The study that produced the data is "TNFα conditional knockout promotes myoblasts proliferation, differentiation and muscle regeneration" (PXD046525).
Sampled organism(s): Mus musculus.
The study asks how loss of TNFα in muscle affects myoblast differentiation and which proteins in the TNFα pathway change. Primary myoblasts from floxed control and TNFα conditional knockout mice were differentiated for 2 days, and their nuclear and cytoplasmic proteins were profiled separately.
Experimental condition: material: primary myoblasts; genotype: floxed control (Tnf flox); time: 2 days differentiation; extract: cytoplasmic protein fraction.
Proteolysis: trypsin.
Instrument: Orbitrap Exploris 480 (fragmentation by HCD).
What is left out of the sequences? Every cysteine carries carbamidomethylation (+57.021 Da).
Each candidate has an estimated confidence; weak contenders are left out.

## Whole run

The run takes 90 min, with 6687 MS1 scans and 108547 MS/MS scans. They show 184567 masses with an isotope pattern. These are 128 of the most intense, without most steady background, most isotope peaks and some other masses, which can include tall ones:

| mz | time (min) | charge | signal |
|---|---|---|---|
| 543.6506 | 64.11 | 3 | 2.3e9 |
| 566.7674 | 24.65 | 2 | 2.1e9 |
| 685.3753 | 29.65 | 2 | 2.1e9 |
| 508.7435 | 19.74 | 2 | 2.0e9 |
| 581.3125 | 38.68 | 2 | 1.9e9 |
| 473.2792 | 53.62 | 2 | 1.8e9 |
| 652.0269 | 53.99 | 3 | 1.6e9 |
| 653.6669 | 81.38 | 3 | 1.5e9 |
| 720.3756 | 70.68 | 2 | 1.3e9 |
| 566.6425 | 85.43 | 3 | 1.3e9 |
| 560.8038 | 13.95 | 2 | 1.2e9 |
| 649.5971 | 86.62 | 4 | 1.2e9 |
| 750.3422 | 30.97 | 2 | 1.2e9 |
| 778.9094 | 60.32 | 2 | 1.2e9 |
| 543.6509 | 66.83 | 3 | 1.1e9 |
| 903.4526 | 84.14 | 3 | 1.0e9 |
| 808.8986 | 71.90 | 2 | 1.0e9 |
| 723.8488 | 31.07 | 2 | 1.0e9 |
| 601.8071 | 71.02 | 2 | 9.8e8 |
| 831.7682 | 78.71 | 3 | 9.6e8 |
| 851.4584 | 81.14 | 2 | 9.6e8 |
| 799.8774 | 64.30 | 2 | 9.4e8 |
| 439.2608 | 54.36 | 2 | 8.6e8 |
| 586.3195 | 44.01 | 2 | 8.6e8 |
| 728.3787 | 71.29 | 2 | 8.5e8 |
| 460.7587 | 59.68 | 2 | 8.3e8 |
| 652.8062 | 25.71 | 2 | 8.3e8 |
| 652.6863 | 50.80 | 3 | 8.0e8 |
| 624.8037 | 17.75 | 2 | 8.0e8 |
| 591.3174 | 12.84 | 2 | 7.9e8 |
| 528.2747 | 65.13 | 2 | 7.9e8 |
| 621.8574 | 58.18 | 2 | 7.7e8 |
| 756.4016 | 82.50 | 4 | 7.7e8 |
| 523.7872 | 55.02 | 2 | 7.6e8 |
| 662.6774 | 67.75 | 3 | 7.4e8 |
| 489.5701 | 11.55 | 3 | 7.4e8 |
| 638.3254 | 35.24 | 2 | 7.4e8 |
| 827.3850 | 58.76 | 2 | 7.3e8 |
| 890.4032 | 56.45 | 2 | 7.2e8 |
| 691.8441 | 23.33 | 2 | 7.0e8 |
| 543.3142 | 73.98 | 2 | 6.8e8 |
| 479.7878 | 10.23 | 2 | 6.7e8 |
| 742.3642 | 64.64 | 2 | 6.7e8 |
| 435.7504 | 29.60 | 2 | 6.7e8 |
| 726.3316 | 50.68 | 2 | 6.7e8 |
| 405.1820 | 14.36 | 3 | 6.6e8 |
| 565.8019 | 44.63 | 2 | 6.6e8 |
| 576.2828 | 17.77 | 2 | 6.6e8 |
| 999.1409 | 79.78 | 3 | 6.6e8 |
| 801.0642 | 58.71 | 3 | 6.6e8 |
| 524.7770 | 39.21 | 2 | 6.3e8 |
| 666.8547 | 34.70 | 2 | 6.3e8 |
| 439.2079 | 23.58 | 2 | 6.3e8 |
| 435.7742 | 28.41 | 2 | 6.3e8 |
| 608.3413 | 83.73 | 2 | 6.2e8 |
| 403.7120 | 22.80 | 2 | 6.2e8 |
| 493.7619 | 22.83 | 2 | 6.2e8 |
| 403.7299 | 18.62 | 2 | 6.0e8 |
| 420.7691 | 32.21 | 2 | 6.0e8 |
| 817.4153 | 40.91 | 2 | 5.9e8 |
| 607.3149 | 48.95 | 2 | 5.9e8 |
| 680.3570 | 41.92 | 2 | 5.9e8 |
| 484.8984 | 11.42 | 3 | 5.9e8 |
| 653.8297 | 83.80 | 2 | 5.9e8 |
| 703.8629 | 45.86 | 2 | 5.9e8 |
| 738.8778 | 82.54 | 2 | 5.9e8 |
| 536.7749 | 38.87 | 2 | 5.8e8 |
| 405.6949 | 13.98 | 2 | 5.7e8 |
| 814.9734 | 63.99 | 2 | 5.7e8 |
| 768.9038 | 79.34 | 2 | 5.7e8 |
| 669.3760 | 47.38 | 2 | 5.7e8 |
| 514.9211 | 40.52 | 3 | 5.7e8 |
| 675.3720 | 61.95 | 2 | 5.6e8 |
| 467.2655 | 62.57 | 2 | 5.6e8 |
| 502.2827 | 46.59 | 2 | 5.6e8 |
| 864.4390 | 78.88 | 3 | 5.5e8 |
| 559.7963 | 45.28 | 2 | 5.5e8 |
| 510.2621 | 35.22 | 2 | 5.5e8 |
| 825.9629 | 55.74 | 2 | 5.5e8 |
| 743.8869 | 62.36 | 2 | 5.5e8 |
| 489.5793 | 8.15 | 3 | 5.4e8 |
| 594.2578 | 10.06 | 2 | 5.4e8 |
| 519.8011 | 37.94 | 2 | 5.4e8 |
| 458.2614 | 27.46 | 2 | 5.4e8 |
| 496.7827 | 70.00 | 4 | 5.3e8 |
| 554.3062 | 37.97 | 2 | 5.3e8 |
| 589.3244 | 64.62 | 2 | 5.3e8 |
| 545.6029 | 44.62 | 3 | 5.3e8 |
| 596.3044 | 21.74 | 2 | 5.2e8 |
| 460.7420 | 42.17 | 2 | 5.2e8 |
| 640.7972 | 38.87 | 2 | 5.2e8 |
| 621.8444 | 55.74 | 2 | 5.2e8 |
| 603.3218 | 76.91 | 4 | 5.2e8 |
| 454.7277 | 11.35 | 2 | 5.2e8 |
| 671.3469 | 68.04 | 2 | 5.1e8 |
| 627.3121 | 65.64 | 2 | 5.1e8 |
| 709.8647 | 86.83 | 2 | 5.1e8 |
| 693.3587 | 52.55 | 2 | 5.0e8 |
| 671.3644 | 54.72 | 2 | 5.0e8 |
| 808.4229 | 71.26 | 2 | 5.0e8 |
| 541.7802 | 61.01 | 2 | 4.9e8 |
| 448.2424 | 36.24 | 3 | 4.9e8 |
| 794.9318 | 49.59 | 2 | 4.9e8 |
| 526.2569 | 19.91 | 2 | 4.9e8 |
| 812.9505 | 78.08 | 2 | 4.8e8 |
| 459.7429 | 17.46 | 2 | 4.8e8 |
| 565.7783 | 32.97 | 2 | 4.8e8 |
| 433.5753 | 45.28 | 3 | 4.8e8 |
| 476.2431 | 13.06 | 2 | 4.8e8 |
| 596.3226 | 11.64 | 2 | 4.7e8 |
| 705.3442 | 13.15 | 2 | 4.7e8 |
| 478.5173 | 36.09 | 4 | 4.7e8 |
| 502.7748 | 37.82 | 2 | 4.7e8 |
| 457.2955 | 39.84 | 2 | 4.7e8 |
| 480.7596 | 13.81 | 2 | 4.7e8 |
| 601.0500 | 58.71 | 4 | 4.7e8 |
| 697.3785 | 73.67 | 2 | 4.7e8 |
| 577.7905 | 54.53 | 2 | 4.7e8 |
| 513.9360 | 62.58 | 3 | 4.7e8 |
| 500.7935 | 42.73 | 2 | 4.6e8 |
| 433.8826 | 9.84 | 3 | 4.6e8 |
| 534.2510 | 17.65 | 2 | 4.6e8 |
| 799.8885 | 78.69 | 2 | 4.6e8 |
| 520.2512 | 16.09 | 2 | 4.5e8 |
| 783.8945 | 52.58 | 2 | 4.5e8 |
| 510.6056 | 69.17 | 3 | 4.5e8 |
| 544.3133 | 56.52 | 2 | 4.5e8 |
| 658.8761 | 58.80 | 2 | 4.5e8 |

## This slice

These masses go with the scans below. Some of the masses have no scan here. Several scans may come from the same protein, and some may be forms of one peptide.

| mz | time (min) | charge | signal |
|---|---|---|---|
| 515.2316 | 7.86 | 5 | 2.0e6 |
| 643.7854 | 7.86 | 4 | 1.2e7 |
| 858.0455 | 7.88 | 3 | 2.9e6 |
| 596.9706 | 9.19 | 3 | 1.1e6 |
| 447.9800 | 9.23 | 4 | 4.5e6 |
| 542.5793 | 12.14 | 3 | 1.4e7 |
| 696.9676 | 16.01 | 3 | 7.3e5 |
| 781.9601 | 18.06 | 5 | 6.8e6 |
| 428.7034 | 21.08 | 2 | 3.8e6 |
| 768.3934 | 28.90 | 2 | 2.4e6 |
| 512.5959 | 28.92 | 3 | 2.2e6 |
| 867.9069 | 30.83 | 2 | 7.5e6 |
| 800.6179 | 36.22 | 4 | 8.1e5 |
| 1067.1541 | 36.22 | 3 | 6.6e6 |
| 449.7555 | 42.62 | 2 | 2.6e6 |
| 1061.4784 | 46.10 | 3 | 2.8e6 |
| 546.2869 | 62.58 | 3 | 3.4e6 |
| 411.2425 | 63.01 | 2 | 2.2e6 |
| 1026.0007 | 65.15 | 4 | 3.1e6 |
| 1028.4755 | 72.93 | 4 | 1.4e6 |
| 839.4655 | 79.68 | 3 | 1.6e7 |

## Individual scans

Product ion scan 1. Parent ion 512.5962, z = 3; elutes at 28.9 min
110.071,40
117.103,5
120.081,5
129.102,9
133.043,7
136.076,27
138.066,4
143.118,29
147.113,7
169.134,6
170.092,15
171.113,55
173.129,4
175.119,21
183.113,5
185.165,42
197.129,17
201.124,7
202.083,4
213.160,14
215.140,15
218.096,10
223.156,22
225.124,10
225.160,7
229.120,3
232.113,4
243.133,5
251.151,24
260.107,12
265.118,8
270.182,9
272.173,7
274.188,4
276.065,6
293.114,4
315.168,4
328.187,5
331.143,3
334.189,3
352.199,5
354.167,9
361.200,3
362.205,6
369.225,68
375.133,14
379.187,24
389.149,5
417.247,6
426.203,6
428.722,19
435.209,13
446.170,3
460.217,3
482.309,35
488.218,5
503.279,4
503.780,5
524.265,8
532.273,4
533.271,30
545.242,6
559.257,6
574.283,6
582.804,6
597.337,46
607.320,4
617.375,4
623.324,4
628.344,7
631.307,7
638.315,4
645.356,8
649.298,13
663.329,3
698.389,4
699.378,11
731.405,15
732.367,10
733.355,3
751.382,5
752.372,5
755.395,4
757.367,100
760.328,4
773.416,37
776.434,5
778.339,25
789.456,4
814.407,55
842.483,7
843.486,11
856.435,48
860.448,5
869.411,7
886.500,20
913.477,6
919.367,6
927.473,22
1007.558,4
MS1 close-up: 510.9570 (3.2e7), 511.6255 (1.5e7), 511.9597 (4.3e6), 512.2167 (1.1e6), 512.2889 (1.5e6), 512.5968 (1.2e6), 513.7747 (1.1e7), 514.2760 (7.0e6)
Rank 1: ELEVPVHTGPN(deam)SQK 0.85
Source protein: A-kinase anchor protein 12 (Akap12, Q9WTQ5)
Explained peaks: {"147.113": "y1+", "362.205": "y3+", "574.283": "y5+", "631.307": "y6+", "869.411": "y8+", "435.209": "y8++", "533.271": "y10++", "582.804": "y11++", "243.133": "b2+", "129.102": "y1-H2O+", "426.203": "y8-H2O++", "524.265": "y10-H2O++", "638.315": "y12-H2O++", "225.124": "b2-H2O+", "354.167": "b3-H2O+", "215.140": "a2+", "110.071": "imm H"}

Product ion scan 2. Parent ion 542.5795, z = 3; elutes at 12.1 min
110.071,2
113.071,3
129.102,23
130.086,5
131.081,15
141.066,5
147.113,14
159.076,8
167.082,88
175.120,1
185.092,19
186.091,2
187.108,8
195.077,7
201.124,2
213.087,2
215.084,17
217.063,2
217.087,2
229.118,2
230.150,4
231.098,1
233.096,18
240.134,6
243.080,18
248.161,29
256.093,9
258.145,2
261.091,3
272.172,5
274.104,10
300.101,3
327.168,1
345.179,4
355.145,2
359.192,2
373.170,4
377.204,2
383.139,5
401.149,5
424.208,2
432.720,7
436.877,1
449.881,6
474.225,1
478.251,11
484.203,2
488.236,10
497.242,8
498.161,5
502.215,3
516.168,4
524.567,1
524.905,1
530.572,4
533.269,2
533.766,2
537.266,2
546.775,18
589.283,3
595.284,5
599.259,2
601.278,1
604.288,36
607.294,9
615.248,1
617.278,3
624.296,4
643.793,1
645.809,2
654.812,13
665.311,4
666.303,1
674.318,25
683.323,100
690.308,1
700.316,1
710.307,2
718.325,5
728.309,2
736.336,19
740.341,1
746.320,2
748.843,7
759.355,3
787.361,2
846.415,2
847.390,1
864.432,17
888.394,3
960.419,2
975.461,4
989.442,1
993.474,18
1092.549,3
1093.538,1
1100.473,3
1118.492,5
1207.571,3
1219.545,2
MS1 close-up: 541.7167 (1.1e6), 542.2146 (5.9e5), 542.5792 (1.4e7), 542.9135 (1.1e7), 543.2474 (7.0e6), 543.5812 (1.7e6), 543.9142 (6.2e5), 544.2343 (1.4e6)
Rank 1: EMGTDVEKEETETK 0.99
Source protein: A-kinase anchor protein 12 (Akap12, Q9WTQ5)
Explained peaks: {"147.113": "y1+", "248.161": "y2+", "377.204": "y3+", "478.251": "y4+", "607.294": "y5+", "736.336": "y6+", "864.432": "y7+", "432.720": "y7++", "993.474": "y8+", "497.242": "y8++", "1092.549": "y9+", "546.775": "y9++", "1207.571": "y10+", "604.288": "y10++", "654.812": "y11++", "436.877": "y11+++", "683.323": "y12++", "748.843": "y13++", "261.091": "b2+", "129.102": "y1-H2O+", "130.086": "y1-NH3+", "230.150": "y2-H2O+", "359.192": "y3-H2O+", "589.283": "y5-H2O+", "718.325": "y6-H2O+", "846.415": "y7-H2O+", "424.208": "y7-NH3++", "975.461": "y8-H2O+", "488.236": "y8-H2O++", "595.284": "y10-H2O++", "645.809": "y11-H2O++", "674.318": "y12-H2O++", "243.080": "b2-H2O+", "300.101": "b3-H2O+", "401.149": "b4-H2O+", "615.248": "b6-H2O+", "233.096": "a2+", "131.081": "int. GT-CO", "141.066": "int. GT-H2O", "159.076": "int. GT", "201.124": "int. VE-CO", "213.087": "int. ET-H2O", "229.118": "int. VE", "231.098": "int. ET", "240.134": "int. EK-H2O", "256.093": "int. GTD-H2O", "258.145": "int. EK", "274.104": "int. GTD", "373.170": "int. GTDV"}

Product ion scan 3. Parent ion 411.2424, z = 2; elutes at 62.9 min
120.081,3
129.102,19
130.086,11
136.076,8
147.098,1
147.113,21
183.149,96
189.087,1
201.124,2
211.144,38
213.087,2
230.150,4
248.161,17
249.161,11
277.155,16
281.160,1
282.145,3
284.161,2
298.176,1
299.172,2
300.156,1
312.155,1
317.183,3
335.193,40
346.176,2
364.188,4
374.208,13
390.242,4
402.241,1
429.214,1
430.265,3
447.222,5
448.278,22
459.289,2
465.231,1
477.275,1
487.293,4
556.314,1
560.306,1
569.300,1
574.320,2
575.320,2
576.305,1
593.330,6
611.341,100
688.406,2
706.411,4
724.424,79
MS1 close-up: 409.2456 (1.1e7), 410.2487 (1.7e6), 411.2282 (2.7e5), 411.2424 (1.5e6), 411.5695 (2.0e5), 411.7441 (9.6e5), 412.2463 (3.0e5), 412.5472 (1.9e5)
Rank 1: PLYLSTK 0.99
Source protein: Isocitrate dehydrogenase [NADP], mitochondrial (Idh2, P54071) (or a close relative)
Explained peaks: {"147.113": "y1+", "248.161": "y2+", "335.193": "y3+", "448.278": "y4+", "611.341": "y5+", "724.424": "y6+", "211.144": "b2+", "374.208": "b3+", "487.293": "b4+", "574.320": "b5+", "129.102": "y1-H2O+", "130.086": "y1-NH3+", "230.150": "y2-H2O+", "317.183": "y3-H2O+", "430.265": "y4-H2O+", "593.330": "y5-H2O+", "706.411": "y6-H2O+", "556.314": "b5-H2O+", "183.149": "a2+", "402.241": "precursor-H2O++", "189.087": "int. ST", "201.124": "int. LS", "249.161": "int. LY-CO", "277.155": "int. LY", "346.176": "int. YLS-H2O", "364.188": "int. YLS", "390.242": "int. LYL", "465.231": "int. YLST", "477.275": "int. LYLS", "136.076": "imm Y"}

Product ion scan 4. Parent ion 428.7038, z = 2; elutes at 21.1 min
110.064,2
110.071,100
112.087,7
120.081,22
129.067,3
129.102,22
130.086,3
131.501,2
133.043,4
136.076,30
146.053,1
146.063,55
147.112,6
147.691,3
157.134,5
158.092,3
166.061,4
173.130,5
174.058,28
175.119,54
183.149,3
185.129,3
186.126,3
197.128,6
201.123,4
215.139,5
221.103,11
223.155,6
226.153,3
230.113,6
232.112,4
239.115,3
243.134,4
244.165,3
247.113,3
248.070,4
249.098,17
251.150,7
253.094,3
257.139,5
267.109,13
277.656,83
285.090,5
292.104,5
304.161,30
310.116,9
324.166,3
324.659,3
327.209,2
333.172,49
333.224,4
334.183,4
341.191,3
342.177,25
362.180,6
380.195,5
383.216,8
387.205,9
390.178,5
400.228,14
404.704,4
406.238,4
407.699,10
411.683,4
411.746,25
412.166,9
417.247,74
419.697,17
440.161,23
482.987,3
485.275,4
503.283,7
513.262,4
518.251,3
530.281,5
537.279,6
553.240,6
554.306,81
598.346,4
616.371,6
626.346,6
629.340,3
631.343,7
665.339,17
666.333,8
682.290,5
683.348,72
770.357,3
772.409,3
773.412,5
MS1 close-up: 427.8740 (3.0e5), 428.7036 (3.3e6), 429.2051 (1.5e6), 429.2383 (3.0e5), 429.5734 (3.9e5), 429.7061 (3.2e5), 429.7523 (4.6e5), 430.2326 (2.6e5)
Rank 1: unidentified

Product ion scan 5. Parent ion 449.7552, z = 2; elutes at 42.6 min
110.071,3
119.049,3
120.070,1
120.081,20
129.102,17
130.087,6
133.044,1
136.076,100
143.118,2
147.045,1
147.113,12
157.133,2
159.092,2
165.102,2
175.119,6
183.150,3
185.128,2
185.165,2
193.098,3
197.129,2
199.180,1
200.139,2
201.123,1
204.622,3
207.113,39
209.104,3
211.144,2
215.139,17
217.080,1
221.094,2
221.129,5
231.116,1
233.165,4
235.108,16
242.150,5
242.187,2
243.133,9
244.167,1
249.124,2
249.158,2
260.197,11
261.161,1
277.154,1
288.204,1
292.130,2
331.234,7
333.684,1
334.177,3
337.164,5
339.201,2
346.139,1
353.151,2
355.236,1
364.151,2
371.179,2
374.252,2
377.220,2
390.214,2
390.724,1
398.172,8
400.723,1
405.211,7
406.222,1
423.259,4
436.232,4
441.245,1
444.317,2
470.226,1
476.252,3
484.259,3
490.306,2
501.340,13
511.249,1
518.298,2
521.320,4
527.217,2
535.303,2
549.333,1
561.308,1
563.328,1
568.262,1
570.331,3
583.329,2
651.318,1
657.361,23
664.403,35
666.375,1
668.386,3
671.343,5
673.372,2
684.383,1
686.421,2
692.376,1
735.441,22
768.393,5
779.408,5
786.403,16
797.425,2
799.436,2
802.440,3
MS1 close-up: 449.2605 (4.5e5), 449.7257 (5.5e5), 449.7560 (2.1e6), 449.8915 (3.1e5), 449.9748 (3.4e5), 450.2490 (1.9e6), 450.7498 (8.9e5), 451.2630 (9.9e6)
Rank 1: YAYGLALK 0.99
Source protein: ADP-sugar pyrophosphatase (Nudt5, Q9JKX6)
Explained peaks: {"147.113": "y1+", "260.197": "y2+", "331.234": "y3+", "444.317": "y4+", "501.340": "y5+", "664.403": "y6+", "735.441": "y7+", "235.108": "b2+", "398.172": "b3+", "129.102": "y1-H2O+", "130.087": "y1-NH3+", "242.187": "y2-H2O+", "207.113": "a2+", "441.245": "precursor-NH3++", "157.133": "int. LA-CO", "185.128": "int. LA", "193.098": "int. YG-CO", "221.094": "int. YG", "242.150": "int. GLA", "292.130": "int. AYG", "334.177": "int. YGL", "355.236": "int. GLAL", "405.211": "int. AYGL", "136.076": "imm Y"}

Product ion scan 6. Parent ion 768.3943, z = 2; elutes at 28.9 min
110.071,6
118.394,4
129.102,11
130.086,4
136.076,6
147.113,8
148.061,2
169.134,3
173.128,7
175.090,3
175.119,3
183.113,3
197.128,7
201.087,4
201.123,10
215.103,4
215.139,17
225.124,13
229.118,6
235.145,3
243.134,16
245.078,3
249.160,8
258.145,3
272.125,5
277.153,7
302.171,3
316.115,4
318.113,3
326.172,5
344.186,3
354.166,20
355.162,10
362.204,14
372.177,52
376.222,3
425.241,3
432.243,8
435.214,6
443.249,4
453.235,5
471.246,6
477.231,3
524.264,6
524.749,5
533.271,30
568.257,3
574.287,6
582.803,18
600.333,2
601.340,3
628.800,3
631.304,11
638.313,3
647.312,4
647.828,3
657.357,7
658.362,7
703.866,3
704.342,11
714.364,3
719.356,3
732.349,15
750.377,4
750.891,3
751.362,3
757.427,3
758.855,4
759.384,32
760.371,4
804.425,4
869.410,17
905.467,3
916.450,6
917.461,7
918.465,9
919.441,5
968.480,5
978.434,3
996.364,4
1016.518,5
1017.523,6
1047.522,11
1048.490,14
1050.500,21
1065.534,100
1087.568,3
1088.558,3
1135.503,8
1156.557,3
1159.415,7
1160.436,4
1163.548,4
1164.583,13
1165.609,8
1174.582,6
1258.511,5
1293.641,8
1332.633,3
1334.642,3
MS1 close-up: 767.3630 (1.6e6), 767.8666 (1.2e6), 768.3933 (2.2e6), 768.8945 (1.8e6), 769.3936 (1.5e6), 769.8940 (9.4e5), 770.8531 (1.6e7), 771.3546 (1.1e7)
Same neutral mass as scan 1, in a different charge state and at about the same time. Shared peaks include scan 1's y1+, y3+, y5+, y6+, y8+, y8++, y10++ and y11++.
Rank 1: ELEVPVHTGPN(deam)SQK 0.90
Source protein: A-kinase anchor protein 12 (Akap12, Q9WTQ5)
Explained peaks: {"147.113": "y1+", "362.204": "y3+", "477.231": "y4+", "574.287": "y5+", "631.304": "y6+", "732.349": "y7+", "869.410": "y8+", "435.214": "y8++", "968.480": "y9+", "1065.534": "y10+", "533.271": "y10++", "582.803": "y11++", "1293.641": "y12+", "703.866": "y13++", "243.134": "b2+", "372.177": "b3+", "471.246": "b4+", "804.425": "b7+", "905.467": "b8+", "453.235": "b8++", "1174.582": "b11+", "129.102": "y1-H2O+", "130.086": "y1-NH3+", "258.145": "y2-NH3+", "1047.522": "y10-H2O+", "524.264": "y10-H2O++", "524.749": "y10-NH3++", "638.313": "y12-H2O++", "225.124": "b2-H2O+", "354.166": "b3-H2O+", "1156.557": "b11-H2O+", "215.139": "a2+", "344.186": "a3+", "443.249": "a4+", "759.384": "precursor-H2O++", "169.134": "int. VP-CO", "197.128": "int. VP", "201.123": "int. EV-CO", "229.118": "int. EV", "326.172": "int. EVP", "425.241": "int. EVPV", "110.071": "imm H"}

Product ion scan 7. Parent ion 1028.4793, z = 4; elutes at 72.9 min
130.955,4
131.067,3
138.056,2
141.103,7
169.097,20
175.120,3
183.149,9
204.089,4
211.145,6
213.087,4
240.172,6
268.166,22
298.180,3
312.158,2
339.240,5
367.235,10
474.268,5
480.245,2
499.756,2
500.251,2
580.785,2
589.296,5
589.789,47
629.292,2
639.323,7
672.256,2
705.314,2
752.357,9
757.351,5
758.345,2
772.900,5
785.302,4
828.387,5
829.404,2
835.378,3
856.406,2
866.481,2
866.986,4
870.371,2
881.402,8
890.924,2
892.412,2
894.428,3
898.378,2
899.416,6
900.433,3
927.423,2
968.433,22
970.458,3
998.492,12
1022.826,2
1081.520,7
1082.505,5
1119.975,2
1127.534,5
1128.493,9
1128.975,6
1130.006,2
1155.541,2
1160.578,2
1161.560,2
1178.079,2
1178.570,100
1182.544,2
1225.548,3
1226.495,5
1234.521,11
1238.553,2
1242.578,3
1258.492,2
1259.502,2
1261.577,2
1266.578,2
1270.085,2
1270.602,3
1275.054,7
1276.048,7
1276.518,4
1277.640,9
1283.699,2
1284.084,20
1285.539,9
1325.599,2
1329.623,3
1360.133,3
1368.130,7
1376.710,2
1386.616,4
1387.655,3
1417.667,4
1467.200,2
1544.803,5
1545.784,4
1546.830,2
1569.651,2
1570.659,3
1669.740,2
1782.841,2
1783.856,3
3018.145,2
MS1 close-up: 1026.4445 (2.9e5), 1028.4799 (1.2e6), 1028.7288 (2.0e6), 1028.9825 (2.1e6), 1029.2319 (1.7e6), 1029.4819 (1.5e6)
Rank 1: ADGKQEQAAVEDSGPGEINEDDPDVPAVVPLSEYDAVER 0.99
Source protein: A-kinase anchor protein 12 (Akap12, Q9WTQ5)
Explained peaks: {"175.120": "y1+", "474.268": "y4+", "589.296": "y5+", "752.357": "y6+", "881.402": "y7+", "968.433": "y8+", "1081.520": "y9+", "1178.570": "y10+", "589.789": "y10++", "1277.640": "y11+", "639.323": "y11++", "1376.710": "y12+", "1544.803": "y14+", "772.900": "y14++", "500.251": "b5+", "629.292": "b6+", "757.351": "b7+", "828.387": "b8+", "899.416": "b9+", "998.492": "b10+", "499.756": "b10++", "1127.534": "b11+", "1242.578": "b12+", "1386.616": "b14+", "1669.740": "b17+", "835.378": "b17++", "1128.493": "b22++", "1234.521": "b24++", "580.785": "y10-H2O++", "1225.548": "b12-NH3+", "1119.975": "b22-NH3++", "1275.054": "b25-H2O++", "141.103": "int. PA-CO", "169.097": "int. PA", "183.149": "int. PL-CO", "211.145": "int. PL", "213.087": "int. DP", "268.166": "int. VPA", "298.180": "int. PLS", "312.158": "int. PDV", "367.235": "int. VPAV", "480.245": "int. PDVPA", "705.314": "int. PLSEYD"}

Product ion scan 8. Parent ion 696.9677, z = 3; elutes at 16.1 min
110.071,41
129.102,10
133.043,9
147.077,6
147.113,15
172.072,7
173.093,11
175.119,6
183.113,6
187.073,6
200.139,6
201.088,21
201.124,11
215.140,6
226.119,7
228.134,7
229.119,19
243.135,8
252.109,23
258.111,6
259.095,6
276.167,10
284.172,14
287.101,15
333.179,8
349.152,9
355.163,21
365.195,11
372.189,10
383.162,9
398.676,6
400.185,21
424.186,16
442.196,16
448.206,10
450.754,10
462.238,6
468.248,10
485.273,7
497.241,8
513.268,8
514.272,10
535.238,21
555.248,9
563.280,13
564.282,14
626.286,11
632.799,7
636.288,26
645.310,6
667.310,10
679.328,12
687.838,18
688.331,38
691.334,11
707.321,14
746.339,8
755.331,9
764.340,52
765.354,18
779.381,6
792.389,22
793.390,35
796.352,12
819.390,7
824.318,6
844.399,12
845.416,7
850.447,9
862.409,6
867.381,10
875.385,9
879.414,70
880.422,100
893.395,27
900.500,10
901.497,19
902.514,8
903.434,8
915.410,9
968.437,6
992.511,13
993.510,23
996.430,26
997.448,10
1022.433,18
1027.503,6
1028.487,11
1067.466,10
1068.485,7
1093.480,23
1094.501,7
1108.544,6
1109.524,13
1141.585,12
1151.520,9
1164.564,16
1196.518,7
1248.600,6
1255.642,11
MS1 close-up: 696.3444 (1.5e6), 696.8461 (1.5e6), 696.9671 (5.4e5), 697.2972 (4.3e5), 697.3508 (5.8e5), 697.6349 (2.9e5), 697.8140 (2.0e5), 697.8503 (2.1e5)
Rank 1: GPSEAPQEAEAEEGATSDGEK 0.99
Source protein: A-kinase anchor protein 12 (Akap12, Q9WTQ5)
Explained peaks: {"147.113": "y1+", "333.179": "y3+", "448.206": "y4+", "535.238": "y5+", "636.288": "y6+", "707.321": "y7+", "764.340": "y8+", "893.395": "y9+", "1022.433": "y10+", "1093.480": "y11+", "442.196": "b5+", "667.310": "b7+", "796.352": "b8+", "867.381": "b9+", "996.430": "b10+", "1067.466": "b11+", "1196.518": "b12+", "129.102": "y1-H2O+", "746.339": "y8-H2O+", "875.385": "y9-H2O+", "424.186": "b5-H2O+", "968.437": "a10+", "258.111": "int. EGA", "355.163": "int. PQE", "555.248": "int. PQEAE", "626.286": "int. PQEAEA"}
Another precursor seems to contribute: LDGNLSTQTGETR [z=2] - y1+ 175.119, b2+ 229.119, y2+ 276.167, b4+ 400.185, b5+ 513.268, y5+ 563.280, y7+ 792.389, y9+ 992.511

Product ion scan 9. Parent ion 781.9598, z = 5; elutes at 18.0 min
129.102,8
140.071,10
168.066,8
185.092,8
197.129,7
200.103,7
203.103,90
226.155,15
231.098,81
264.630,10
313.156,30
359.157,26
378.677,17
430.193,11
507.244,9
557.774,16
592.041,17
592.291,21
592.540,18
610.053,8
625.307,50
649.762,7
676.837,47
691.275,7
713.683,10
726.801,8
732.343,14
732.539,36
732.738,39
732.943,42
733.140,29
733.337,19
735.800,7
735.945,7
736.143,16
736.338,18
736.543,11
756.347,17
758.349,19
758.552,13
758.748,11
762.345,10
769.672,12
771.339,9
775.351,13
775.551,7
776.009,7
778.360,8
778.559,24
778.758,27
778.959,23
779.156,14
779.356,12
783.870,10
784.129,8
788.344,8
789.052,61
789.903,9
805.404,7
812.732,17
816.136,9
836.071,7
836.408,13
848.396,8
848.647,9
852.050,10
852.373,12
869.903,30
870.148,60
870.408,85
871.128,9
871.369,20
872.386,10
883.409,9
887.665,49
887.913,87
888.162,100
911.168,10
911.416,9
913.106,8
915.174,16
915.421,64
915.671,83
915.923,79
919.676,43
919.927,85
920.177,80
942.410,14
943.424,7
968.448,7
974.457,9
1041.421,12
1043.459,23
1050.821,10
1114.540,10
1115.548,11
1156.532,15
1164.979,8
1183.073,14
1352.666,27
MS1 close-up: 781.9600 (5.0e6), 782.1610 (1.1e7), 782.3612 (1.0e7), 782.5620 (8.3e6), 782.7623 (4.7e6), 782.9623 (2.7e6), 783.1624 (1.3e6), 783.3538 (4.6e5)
Rank 1: TEQASEEHEQETAAPEHEGTHPKPVLTADMPHSER 0.99
Source protein: A-kinase anchor protein 12 (Akap12, Q9WTQ5)
Explained peaks: {"264.630": "y4++", "625.307": "y5+", "313.156": "y5++", "756.347": "y6+", "378.677": "y6++", "871.369": "y7+", "942.410": "y8+", "1043.459": "y9+", "1156.532": "y10+", "1352.666": "y12+", "676.837": "y12++", "713.683": "y19+++", "1183.073": "y21++", "789.052": "y21+++", "812.732": "y22+++", "836.408": "y23+++", "913.106": "y25+++", "735.945": "y33^5", "231.098": "b2+", "359.157": "b3+", "430.193": "b4+", "1041.421": "b9+", "649.762": "b11++", "735.800": "b13++", "1164.979": "b21++", "852.050": "b23+++", "1050.821": "b29+++", "691.275": "b12-H2O++", "726.801": "b13-H2O++", "203.103": "a2+", "778.360": "precursor-H2O^5", "778.559": "precursor-NH3^5", "736.143": "y33^5 iso1", "736.338": "y33^5 iso2", "736.543": "y33^5 iso3", "778.758": "precursor-NH3^5 iso1", "778.959": "precursor-NH3^5 iso2", "779.156": "precursor-NH3^5 iso3"}

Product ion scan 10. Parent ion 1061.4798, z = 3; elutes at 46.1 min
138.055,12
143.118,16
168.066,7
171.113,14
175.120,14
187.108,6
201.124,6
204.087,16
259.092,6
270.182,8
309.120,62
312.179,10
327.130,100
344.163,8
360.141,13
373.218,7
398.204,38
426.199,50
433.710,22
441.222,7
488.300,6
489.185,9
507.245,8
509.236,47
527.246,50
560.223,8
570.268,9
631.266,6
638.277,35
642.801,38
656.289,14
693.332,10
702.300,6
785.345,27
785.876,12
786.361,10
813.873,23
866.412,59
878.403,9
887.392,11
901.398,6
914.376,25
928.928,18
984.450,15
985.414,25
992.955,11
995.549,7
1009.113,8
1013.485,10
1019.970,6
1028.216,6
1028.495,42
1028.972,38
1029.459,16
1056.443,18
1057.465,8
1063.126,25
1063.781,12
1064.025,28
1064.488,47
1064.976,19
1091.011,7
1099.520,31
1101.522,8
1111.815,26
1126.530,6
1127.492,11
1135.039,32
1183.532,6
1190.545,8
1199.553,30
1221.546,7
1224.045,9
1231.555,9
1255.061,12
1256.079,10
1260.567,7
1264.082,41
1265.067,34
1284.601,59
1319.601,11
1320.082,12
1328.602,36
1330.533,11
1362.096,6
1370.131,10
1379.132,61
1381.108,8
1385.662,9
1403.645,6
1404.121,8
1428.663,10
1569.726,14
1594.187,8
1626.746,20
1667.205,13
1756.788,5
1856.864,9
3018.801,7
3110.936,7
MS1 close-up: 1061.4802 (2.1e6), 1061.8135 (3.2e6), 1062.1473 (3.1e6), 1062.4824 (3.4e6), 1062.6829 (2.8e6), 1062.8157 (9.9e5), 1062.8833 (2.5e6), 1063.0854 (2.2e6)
Rank 1: (pyro)-QSQVTEEEAAAAQTEGPSTPSSFPAQEEHR 0.99
Source protein: A-kinase anchor protein 12 (Akap12, Q9WTQ5)
Explained peaks: {"175.120": "y1+", "312.179": "y2+", "441.222": "y3+", "570.268": "y4+", "866.412": "y7+", "433.710": "y7++", "1013.485": "y8+", "507.245": "y8++", "1284.601": "y11+", "642.801": "y11++", "1385.662": "y12+", "693.332": "y12++", "1569.726": "y14+", "1626.746": "y15+", "813.873": "y15++", "878.403": "y16++", "1856.864": "y17+", "928.928": "y17++", "992.955": "y18++", "1099.520": "y21++", "1135.039": "y22++", "1199.553": "y23++", "1264.082": "y24++", "1328.602": "y25++", "1379.132": "y26++", "1428.663": "y27++", "327.130": "b3+", "426.199": "b4+", "527.246": "b5+", "656.289": "b6+", "785.345": "b7+", "914.376": "b8+", "985.414": "b9+", "1056.443": "b10+", "1127.492": "b11+", "984.450": "y18-NH3++", "1019.970": "y19-NH3++", "1091.011": "y21-NH3++", "1126.530": "y22-NH3++", "1190.545": "y23-H2O++", "1255.061": "y24-H2O++", "1319.601": "y25-H2O++", "1320.082": "y25-NH3++", "1370.131": "y26-H2O++", "309.120": "b3-H2O+", "509.236": "b5-H2O+", "638.277": "b6-H2O+", "398.204": "a4+", "201.124": "int. VT", "259.092": "int. EE", "360.141": "int. TEE", "489.185": "int. TEEE"}

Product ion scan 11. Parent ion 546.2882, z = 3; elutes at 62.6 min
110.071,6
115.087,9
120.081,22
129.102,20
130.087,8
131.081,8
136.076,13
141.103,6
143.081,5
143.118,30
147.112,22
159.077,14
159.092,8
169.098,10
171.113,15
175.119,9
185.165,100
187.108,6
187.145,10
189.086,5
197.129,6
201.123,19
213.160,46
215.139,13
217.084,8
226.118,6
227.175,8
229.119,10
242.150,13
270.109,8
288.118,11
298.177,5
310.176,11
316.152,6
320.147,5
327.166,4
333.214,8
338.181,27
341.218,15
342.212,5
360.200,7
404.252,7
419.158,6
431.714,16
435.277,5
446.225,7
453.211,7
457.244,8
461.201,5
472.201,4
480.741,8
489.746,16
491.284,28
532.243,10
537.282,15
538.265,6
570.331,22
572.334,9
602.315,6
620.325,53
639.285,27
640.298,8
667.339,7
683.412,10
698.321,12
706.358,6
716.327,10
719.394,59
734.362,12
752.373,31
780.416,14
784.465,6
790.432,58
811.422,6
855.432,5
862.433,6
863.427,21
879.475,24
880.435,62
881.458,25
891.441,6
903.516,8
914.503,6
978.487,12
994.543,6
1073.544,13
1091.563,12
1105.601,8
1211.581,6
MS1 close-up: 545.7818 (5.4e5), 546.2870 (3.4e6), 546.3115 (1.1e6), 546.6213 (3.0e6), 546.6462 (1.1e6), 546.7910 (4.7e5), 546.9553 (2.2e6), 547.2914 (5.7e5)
Rank 1: ASEMITTLAVESASVK 0.99
Source protein: A-kinase anchor protein 12 (Akap12, Q9WTQ5)
Explained peaks: {"147.112": "y1+", "333.214": "y3+", "404.252": "y4+", "491.284": "y5+", "620.325": "y6+", "719.394": "y7+", "360.200": "y7++", "790.432": "y8+", "903.516": "y9+", "1105.601": "y11+", "159.077": "b2+", "288.118": "b3+", "419.158": "b4+", "532.243": "b5+", "129.102": "y1-H2O+", "130.087": "y1-NH3+", "602.315": "y6-H2O+", "270.109": "b3-H2O+", "716.327": "b7-H2O+", "131.081": "a2+", "316.152": "int. VES"}

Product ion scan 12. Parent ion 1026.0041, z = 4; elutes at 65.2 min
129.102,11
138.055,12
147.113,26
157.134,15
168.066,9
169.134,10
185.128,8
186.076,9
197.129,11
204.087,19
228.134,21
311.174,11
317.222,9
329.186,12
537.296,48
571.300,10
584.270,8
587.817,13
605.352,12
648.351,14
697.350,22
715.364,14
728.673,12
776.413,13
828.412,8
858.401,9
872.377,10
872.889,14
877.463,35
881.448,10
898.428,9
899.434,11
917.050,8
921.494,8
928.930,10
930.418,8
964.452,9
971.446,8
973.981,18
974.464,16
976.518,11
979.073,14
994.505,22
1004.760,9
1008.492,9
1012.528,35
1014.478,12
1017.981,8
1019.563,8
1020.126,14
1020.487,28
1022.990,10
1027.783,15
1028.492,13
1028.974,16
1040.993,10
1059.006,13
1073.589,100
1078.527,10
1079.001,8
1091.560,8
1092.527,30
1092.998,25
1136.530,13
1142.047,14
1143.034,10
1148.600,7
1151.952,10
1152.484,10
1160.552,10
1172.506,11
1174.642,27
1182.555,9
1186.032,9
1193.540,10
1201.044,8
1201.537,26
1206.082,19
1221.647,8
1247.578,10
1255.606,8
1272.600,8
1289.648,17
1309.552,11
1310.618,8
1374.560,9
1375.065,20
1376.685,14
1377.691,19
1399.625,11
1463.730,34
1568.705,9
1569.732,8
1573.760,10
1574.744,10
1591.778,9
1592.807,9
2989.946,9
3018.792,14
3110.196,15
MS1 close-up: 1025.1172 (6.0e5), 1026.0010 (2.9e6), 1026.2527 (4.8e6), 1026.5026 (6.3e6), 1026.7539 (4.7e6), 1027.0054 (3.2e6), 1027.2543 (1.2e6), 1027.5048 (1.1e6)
Rank 1: ALGSLEGSPSLPDQDKADCIEVQVQSSDTPVTQTTEAVK 0.99
Source protein: A-kinase anchor protein 12 (Akap12, Q9WTQ5)
Explained peaks: {"147.113": "y1+", "317.222": "y3+", "648.351": "y6+", "776.413": "y7+", "877.463": "y8+", "976.518": "y9+", "1073.589": "y10+", "537.296": "y10++", "1174.642": "y11+", "587.817": "y11++", "1289.648": "y12+", "1376.685": "y13+", "1463.730": "y14+", "1591.778": "y15+", "1160.552": "y21++", "185.128": "b2+", "329.186": "b4+", "571.300": "b6+", "715.364": "b8+", "899.434": "b10+", "1012.528": "b11+", "971.446": "b19++", "1092.527": "b21++", "1142.047": "b22++", "1206.082": "b23++", "1255.606": "b24++", "129.102": "y1-H2O+", "1573.760": "y15-H2O+", "1574.744": "y15-NH3+", "311.174": "b4-H2O+", "697.350": "b8-H2O+", "881.448": "b10-H2O+", "994.505": "b11-H2O+", "1091.560": "b12-H2O+", "1310.618": "b25-H2O++", "157.134": "a2+", "169.134": "int. PV-CO", "197.129": "int. PV", "228.134": "int. VQ", "584.270": "int. PDQDK", "1377.691": "y13+ iso1"}

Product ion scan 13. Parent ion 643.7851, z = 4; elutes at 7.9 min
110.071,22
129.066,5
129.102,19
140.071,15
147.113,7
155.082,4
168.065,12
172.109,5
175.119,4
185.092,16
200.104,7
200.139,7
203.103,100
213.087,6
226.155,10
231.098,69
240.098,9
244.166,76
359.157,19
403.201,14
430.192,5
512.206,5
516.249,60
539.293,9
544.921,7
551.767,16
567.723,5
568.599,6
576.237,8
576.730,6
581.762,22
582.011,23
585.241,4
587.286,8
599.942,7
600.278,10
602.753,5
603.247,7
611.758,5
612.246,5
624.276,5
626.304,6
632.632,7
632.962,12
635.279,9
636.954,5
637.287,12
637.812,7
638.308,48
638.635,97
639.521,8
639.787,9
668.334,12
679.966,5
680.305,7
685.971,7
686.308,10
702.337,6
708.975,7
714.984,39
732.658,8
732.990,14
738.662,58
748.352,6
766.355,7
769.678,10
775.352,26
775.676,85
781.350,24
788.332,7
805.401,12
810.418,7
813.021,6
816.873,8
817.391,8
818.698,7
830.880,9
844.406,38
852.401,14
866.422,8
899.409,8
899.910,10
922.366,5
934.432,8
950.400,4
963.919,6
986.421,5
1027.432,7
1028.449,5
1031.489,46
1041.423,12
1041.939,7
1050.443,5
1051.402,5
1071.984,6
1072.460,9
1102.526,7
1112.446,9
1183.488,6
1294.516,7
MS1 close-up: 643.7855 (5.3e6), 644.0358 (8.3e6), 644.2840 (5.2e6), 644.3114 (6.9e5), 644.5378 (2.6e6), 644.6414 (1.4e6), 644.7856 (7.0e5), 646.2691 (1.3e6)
Relative to scan 9, the neutral mass is about 1333.65 Da lighter. Recurring here: scan 9's b2+, b3+, b4+ and b9+. Shifted by that mass, divided by the ion's charge: scan 9's y21++ to 516.249 (y9++ here).
Rank 1: TEQASEEHEQETAAPEHEGTHPK 0.99
Source protein: A-kinase anchor protein 12 (Akap12, Q9WTQ5)
Explained peaks: {"147.113": "y1+", "244.166": "y2+", "539.293": "y5+", "668.334": "y6+", "805.401": "y7+", "403.201": "y7++", "934.432": "y8+", "1031.489": "y9+", "516.249": "y9++", "1102.526": "y10+", "551.767": "y10++", "587.286": "y11++", "637.812": "y12++", "702.337": "y13++", "766.355": "y14++", "830.880": "y15++", "899.409": "y16++", "599.942": "y16+++", "963.919": "y17++", "1028.449": "y18++", "685.971": "y18+++", "1071.984": "y19++", "714.984": "y19+++", "738.662": "y20+++", "781.350": "y21+++", "231.098": "b2+", "359.157": "b3+", "430.192": "b4+", "1041.423": "b9+", "585.241": "b10++", "129.102": "y1-H2O+", "226.155": "y2-H2O+", "213.087": "b2-H2O+", "512.206": "b9-H2O++", "576.237": "b10-H2O++", "576.730": "b10-NH3++", "203.103": "a2+", "639.521": "precursor-NH3++++", "172.109": "int. QA-CO", "200.104": "int. QA", "110.071": "imm H", "600.278": "y16+++ iso1", "686.308": "y18+++ iso1", "899.910": "y16++ iso1"}

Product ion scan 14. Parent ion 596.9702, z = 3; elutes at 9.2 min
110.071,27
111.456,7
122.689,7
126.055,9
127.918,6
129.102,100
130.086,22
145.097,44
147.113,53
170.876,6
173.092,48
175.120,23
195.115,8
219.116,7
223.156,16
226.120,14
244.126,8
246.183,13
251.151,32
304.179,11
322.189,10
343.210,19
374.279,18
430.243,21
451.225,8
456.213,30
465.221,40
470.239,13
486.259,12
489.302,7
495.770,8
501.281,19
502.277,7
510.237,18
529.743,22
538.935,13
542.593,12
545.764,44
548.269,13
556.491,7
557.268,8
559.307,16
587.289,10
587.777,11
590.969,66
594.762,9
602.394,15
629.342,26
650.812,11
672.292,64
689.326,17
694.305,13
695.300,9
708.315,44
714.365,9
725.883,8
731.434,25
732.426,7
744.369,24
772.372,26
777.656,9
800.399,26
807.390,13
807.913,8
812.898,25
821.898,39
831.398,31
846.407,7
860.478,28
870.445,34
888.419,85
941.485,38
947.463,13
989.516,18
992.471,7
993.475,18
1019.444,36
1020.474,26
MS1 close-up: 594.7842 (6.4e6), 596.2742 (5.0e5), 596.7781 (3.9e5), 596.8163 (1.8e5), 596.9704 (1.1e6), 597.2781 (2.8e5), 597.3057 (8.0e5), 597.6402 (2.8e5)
Rank 1: RPSESDKEEELDKVK 0.99
Source protein: A-kinase anchor protein 12 (Akap12, Q9WTQ5)
Explained peaks: {"147.113": "y1+", "246.183": "y2+", "374.279": "y3+", "489.302": "y4+", "602.394": "y5+", "731.434": "y6+", "860.478": "y7+", "989.516": "y8+", "559.307": "y9++", "470.239": "b4+", "557.268": "b5+", "672.292": "b6+", "800.399": "b7+", "465.221": "b8++", "529.743": "b9++", "650.812": "b11++", "708.315": "b12++", "772.372": "b13++", "821.898": "b14++", "129.102": "y1-H2O+", "130.086": "y1-NH3+", "486.259": "y8-H2O++", "456.213": "b8-H2O++", "812.898": "b14-H2O++", "590.969": "precursor-H2O+++"}

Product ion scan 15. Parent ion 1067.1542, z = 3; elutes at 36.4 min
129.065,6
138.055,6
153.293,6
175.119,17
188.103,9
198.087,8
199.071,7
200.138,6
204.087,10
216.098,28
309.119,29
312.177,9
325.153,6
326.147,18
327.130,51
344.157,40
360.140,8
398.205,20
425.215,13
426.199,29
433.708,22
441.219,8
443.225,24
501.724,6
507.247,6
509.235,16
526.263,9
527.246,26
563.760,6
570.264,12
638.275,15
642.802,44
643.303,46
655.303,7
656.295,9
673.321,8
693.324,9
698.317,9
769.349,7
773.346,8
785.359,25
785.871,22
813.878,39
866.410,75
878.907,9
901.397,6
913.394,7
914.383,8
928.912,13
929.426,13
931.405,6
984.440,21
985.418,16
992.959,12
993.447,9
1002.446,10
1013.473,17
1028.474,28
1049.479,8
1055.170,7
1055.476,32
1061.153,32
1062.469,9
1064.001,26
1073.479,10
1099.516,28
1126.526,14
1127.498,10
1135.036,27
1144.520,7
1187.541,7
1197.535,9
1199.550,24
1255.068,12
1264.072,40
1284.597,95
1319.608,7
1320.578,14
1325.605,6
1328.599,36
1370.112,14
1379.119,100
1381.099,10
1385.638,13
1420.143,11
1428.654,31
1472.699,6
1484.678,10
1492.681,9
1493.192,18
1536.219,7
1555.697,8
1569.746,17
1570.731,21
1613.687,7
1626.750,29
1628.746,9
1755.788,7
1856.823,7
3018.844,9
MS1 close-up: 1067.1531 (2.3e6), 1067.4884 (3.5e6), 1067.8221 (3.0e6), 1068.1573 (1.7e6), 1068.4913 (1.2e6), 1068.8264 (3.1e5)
Compared with scan 10, the neutral mass is about 17.02 Da heavier. The peaks in common include that scan's y18++, y21++, y22++, y23++, y24++, y25++, y26++ and y27++. Shifted by that mass: scan 10's b3+ to 344.157, b4+ to 443.225, b6+ to 673.321, b8+ to 931.405, b9+ to 1002.446.
Rank 1: QSQVTEEEAAAAQTEGPSTPSSFPAQEEHR 0.99
Source protein: A-kinase anchor protein 12 (Akap12, Q9WTQ5)
Explained peaks: {"175.119": "y1+", "312.177": "y2+", "441.219": "y3+", "570.264": "y4+", "698.317": "y5+", "769.349": "y6+", "866.410": "y7+", "433.708": "y7++", "1013.473": "y8+", "507.247": "y8++", "1187.541": "y10+", "1284.597": "y11+", "642.802": "y11++", "1385.638": "y12+", "693.324": "y12++", "1472.699": "y13+", "1569.746": "y14+", "785.359": "y14++", "1626.750": "y15+", "813.878": "y15++", "1755.788": "y16+", "1856.823": "y17+", "928.912": "y17++", "992.959": "y18++", "1028.474": "y19++", "1064.001": "y20++", "1099.516": "y21++", "1135.036": "y22++", "1199.550": "y23++", "1264.072": "y24++", "1328.599": "y25++", "1379.119": "y26++", "1428.654": "y27++", "1492.681": "y28++", "1536.219": "y29++", "216.098": "b2+", "344.157": "b3+", "443.225": "b4+", "673.321": "b6+", "931.405": "b8+", "1002.446": "b9+", "1073.479": "b10+", "1144.520": "b11+", "1126.526": "y22-NH3++", "1255.068": "y24-H2O++", "1319.608": "y25-H2O++", "1370.112": "y26-H2O++", "1420.143": "y27-NH3++", "198.087": "b2-H2O+", "199.071": "b2-NH3+", "326.147": "b3-H2O+", "327.130": "b3-NH3+", "425.215": "b4-H2O+", "426.199": "b4-NH3+", "526.263": "b5-H2O+", "527.246": "b5-NH3+", "655.303": "b6-H2O+", "656.295": "b6-NH3+", "913.394": "b8-H2O+", "914.383": "b8-NH3+", "984.440": "b9-H2O+", "985.418": "b9-NH3+", "1055.476": "b10-H2O+", "1127.498": "b11-NH3+", "1197.535": "b12-H2O+", "1325.605": "b13-H2O+", "1555.697": "b15-H2O+", "1613.687": "b16-NH3+", "188.103": "a2+", "1061.153": "precursor-H2O+++", "360.140": "int. TEE", "643.303": "y11++ iso1", "1493.192": "y28++ iso1"}

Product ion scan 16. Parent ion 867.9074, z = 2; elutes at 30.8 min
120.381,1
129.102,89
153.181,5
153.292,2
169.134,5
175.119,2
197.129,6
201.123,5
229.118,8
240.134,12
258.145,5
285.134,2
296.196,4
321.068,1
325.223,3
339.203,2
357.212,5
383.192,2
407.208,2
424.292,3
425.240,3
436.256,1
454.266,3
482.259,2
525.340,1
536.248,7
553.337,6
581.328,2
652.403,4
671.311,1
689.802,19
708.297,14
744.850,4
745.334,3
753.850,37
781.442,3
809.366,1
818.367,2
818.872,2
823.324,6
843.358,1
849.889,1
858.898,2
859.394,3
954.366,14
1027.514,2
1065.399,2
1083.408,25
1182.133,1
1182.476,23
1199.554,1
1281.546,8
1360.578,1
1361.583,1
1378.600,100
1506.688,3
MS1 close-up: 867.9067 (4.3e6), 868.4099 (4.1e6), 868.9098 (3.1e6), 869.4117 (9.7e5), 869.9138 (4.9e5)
Rank 1: VEKPVVEMDGDEMTR 0.99
Source protein: Isocitrate dehydrogenase [NADP], mitochondrial (Idh2, P54071)
Explained peaks: {"175.119": "y1+", "407.208": "y3+", "536.248": "y4+", "708.297": "y6+", "823.324": "y7+", "954.366": "y8+", "1083.408": "y9+", "1182.476": "y10+", "1281.546": "y11+", "1378.600": "y12+", "689.802": "y12++", "1506.688": "y13+", "753.850": "y13++", "818.367": "y14++", "229.118": "b2+", "357.212": "b3+", "454.266": "b4+", "553.337": "b5+", "652.403": "b6+", "781.442": "b7+", "1027.514": "b9+", "1199.554": "b11+", "1065.399": "y9-H2O+", "1360.578": "y12-H2O+", "744.850": "y13-H2O++", "745.334": "y13-NH3++", "809.366": "y14-H2O++", "339.203": "b3-H2O+", "436.256": "b4-H2O+", "201.123": "a2+", "525.340": "a5+", "858.898": "precursor-H2O++", "859.394": "precursor-NH3++", "169.134": "int. PV-CO", "197.129": "int. PV", "240.134": "int. EK-H2O", "258.145": "int. EK", "296.196": "int. PVV", "325.223": "int. KPV", "424.292": "int. KPVV", "425.240": "int. PVVE", "671.311": "int. PVVEMD", "818.872": "y14++ iso1", "1361.583": "y12-H2O+ iso1"}

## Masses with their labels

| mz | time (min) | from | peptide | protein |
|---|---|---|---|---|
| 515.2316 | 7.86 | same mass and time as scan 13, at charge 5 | TEQASEEHEQETAAPEHEGTHPK | Akap12 |
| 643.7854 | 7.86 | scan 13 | TEQASEEHEQETAAPEHEGTHPK | Akap12 |
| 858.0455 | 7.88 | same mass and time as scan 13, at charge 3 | TEQASEEHEQETAAPEHEGTHPK | Akap12 |
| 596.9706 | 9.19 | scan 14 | RPSESDKEEELDKVK | Akap12 |
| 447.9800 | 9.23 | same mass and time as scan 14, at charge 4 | RPSESDKEEELDKVK | Akap12 |
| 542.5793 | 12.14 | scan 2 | EMGTDVEKEETETK | Akap12 |
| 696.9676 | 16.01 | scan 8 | GPSEAPQEAEAEEGATSDGEK | Akap12 |
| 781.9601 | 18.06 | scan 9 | TEQASEEHEQETAAPEHEGTHPKPVLTADMPHSER | Akap12 |
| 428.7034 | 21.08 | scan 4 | unlabelled | - |
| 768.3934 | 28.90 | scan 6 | ELEVPVHTGPN(deam)SQK | Akap12 |
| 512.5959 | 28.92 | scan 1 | ELEVPVHTGPN(deam)SQK | Akap12 |
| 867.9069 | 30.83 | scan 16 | VEKPVVEMDGDEMTR | Idh2 |
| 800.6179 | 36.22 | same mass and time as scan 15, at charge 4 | QSQVTEEEAAAAQTEGPSTPSSFPAQEEHR | Akap12 |
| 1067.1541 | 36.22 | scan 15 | QSQVTEEEAAAAQTEGPSTPSSFPAQEEHR | Akap12 |
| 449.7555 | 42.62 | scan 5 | YAYGLALK | Nudt5 |
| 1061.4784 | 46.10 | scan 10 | (pyro)-QSQVTEEEAAAAQTEGPSTPSSFPAQEEHR | Akap12 |
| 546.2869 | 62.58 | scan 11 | ASEMITTLAVESASVK | Akap12 |
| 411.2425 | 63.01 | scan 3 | PLYLSTK | Idh2 (or a close relative) |
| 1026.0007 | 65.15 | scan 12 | ALGSLEGSPSLPDQDKADCIEVQVQSSDTPVTQTTEAVK | Akap12 |
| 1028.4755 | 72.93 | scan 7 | ADGKQEQAAVEDSGPGEINEDDPDVPAVVPLSEYDAVER | Akap12 |
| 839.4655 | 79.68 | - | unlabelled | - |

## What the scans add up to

- Scans 1, 2, 6, 7, 8, 9, 10, 11, 12, 13, 14 and 15: 10 peptides of A-kinase anchor protein 12 (Akap12, Q9WTQ5). These scans cover residues 568-588, 611-625, 799-837, 1173-1202, 1251-1264, 1297-1345, 1348-1386 and 1589-1604 of its 1684 residues.
- Scans 3 and 16: 2 peptides of Isocitrate dehydrogenase [NADP], mitochondrial (Idh2, P54071). These scans cover residues 46-60 and 245-251 of its 452 residues. 1 of the peptides could also come from a close relative.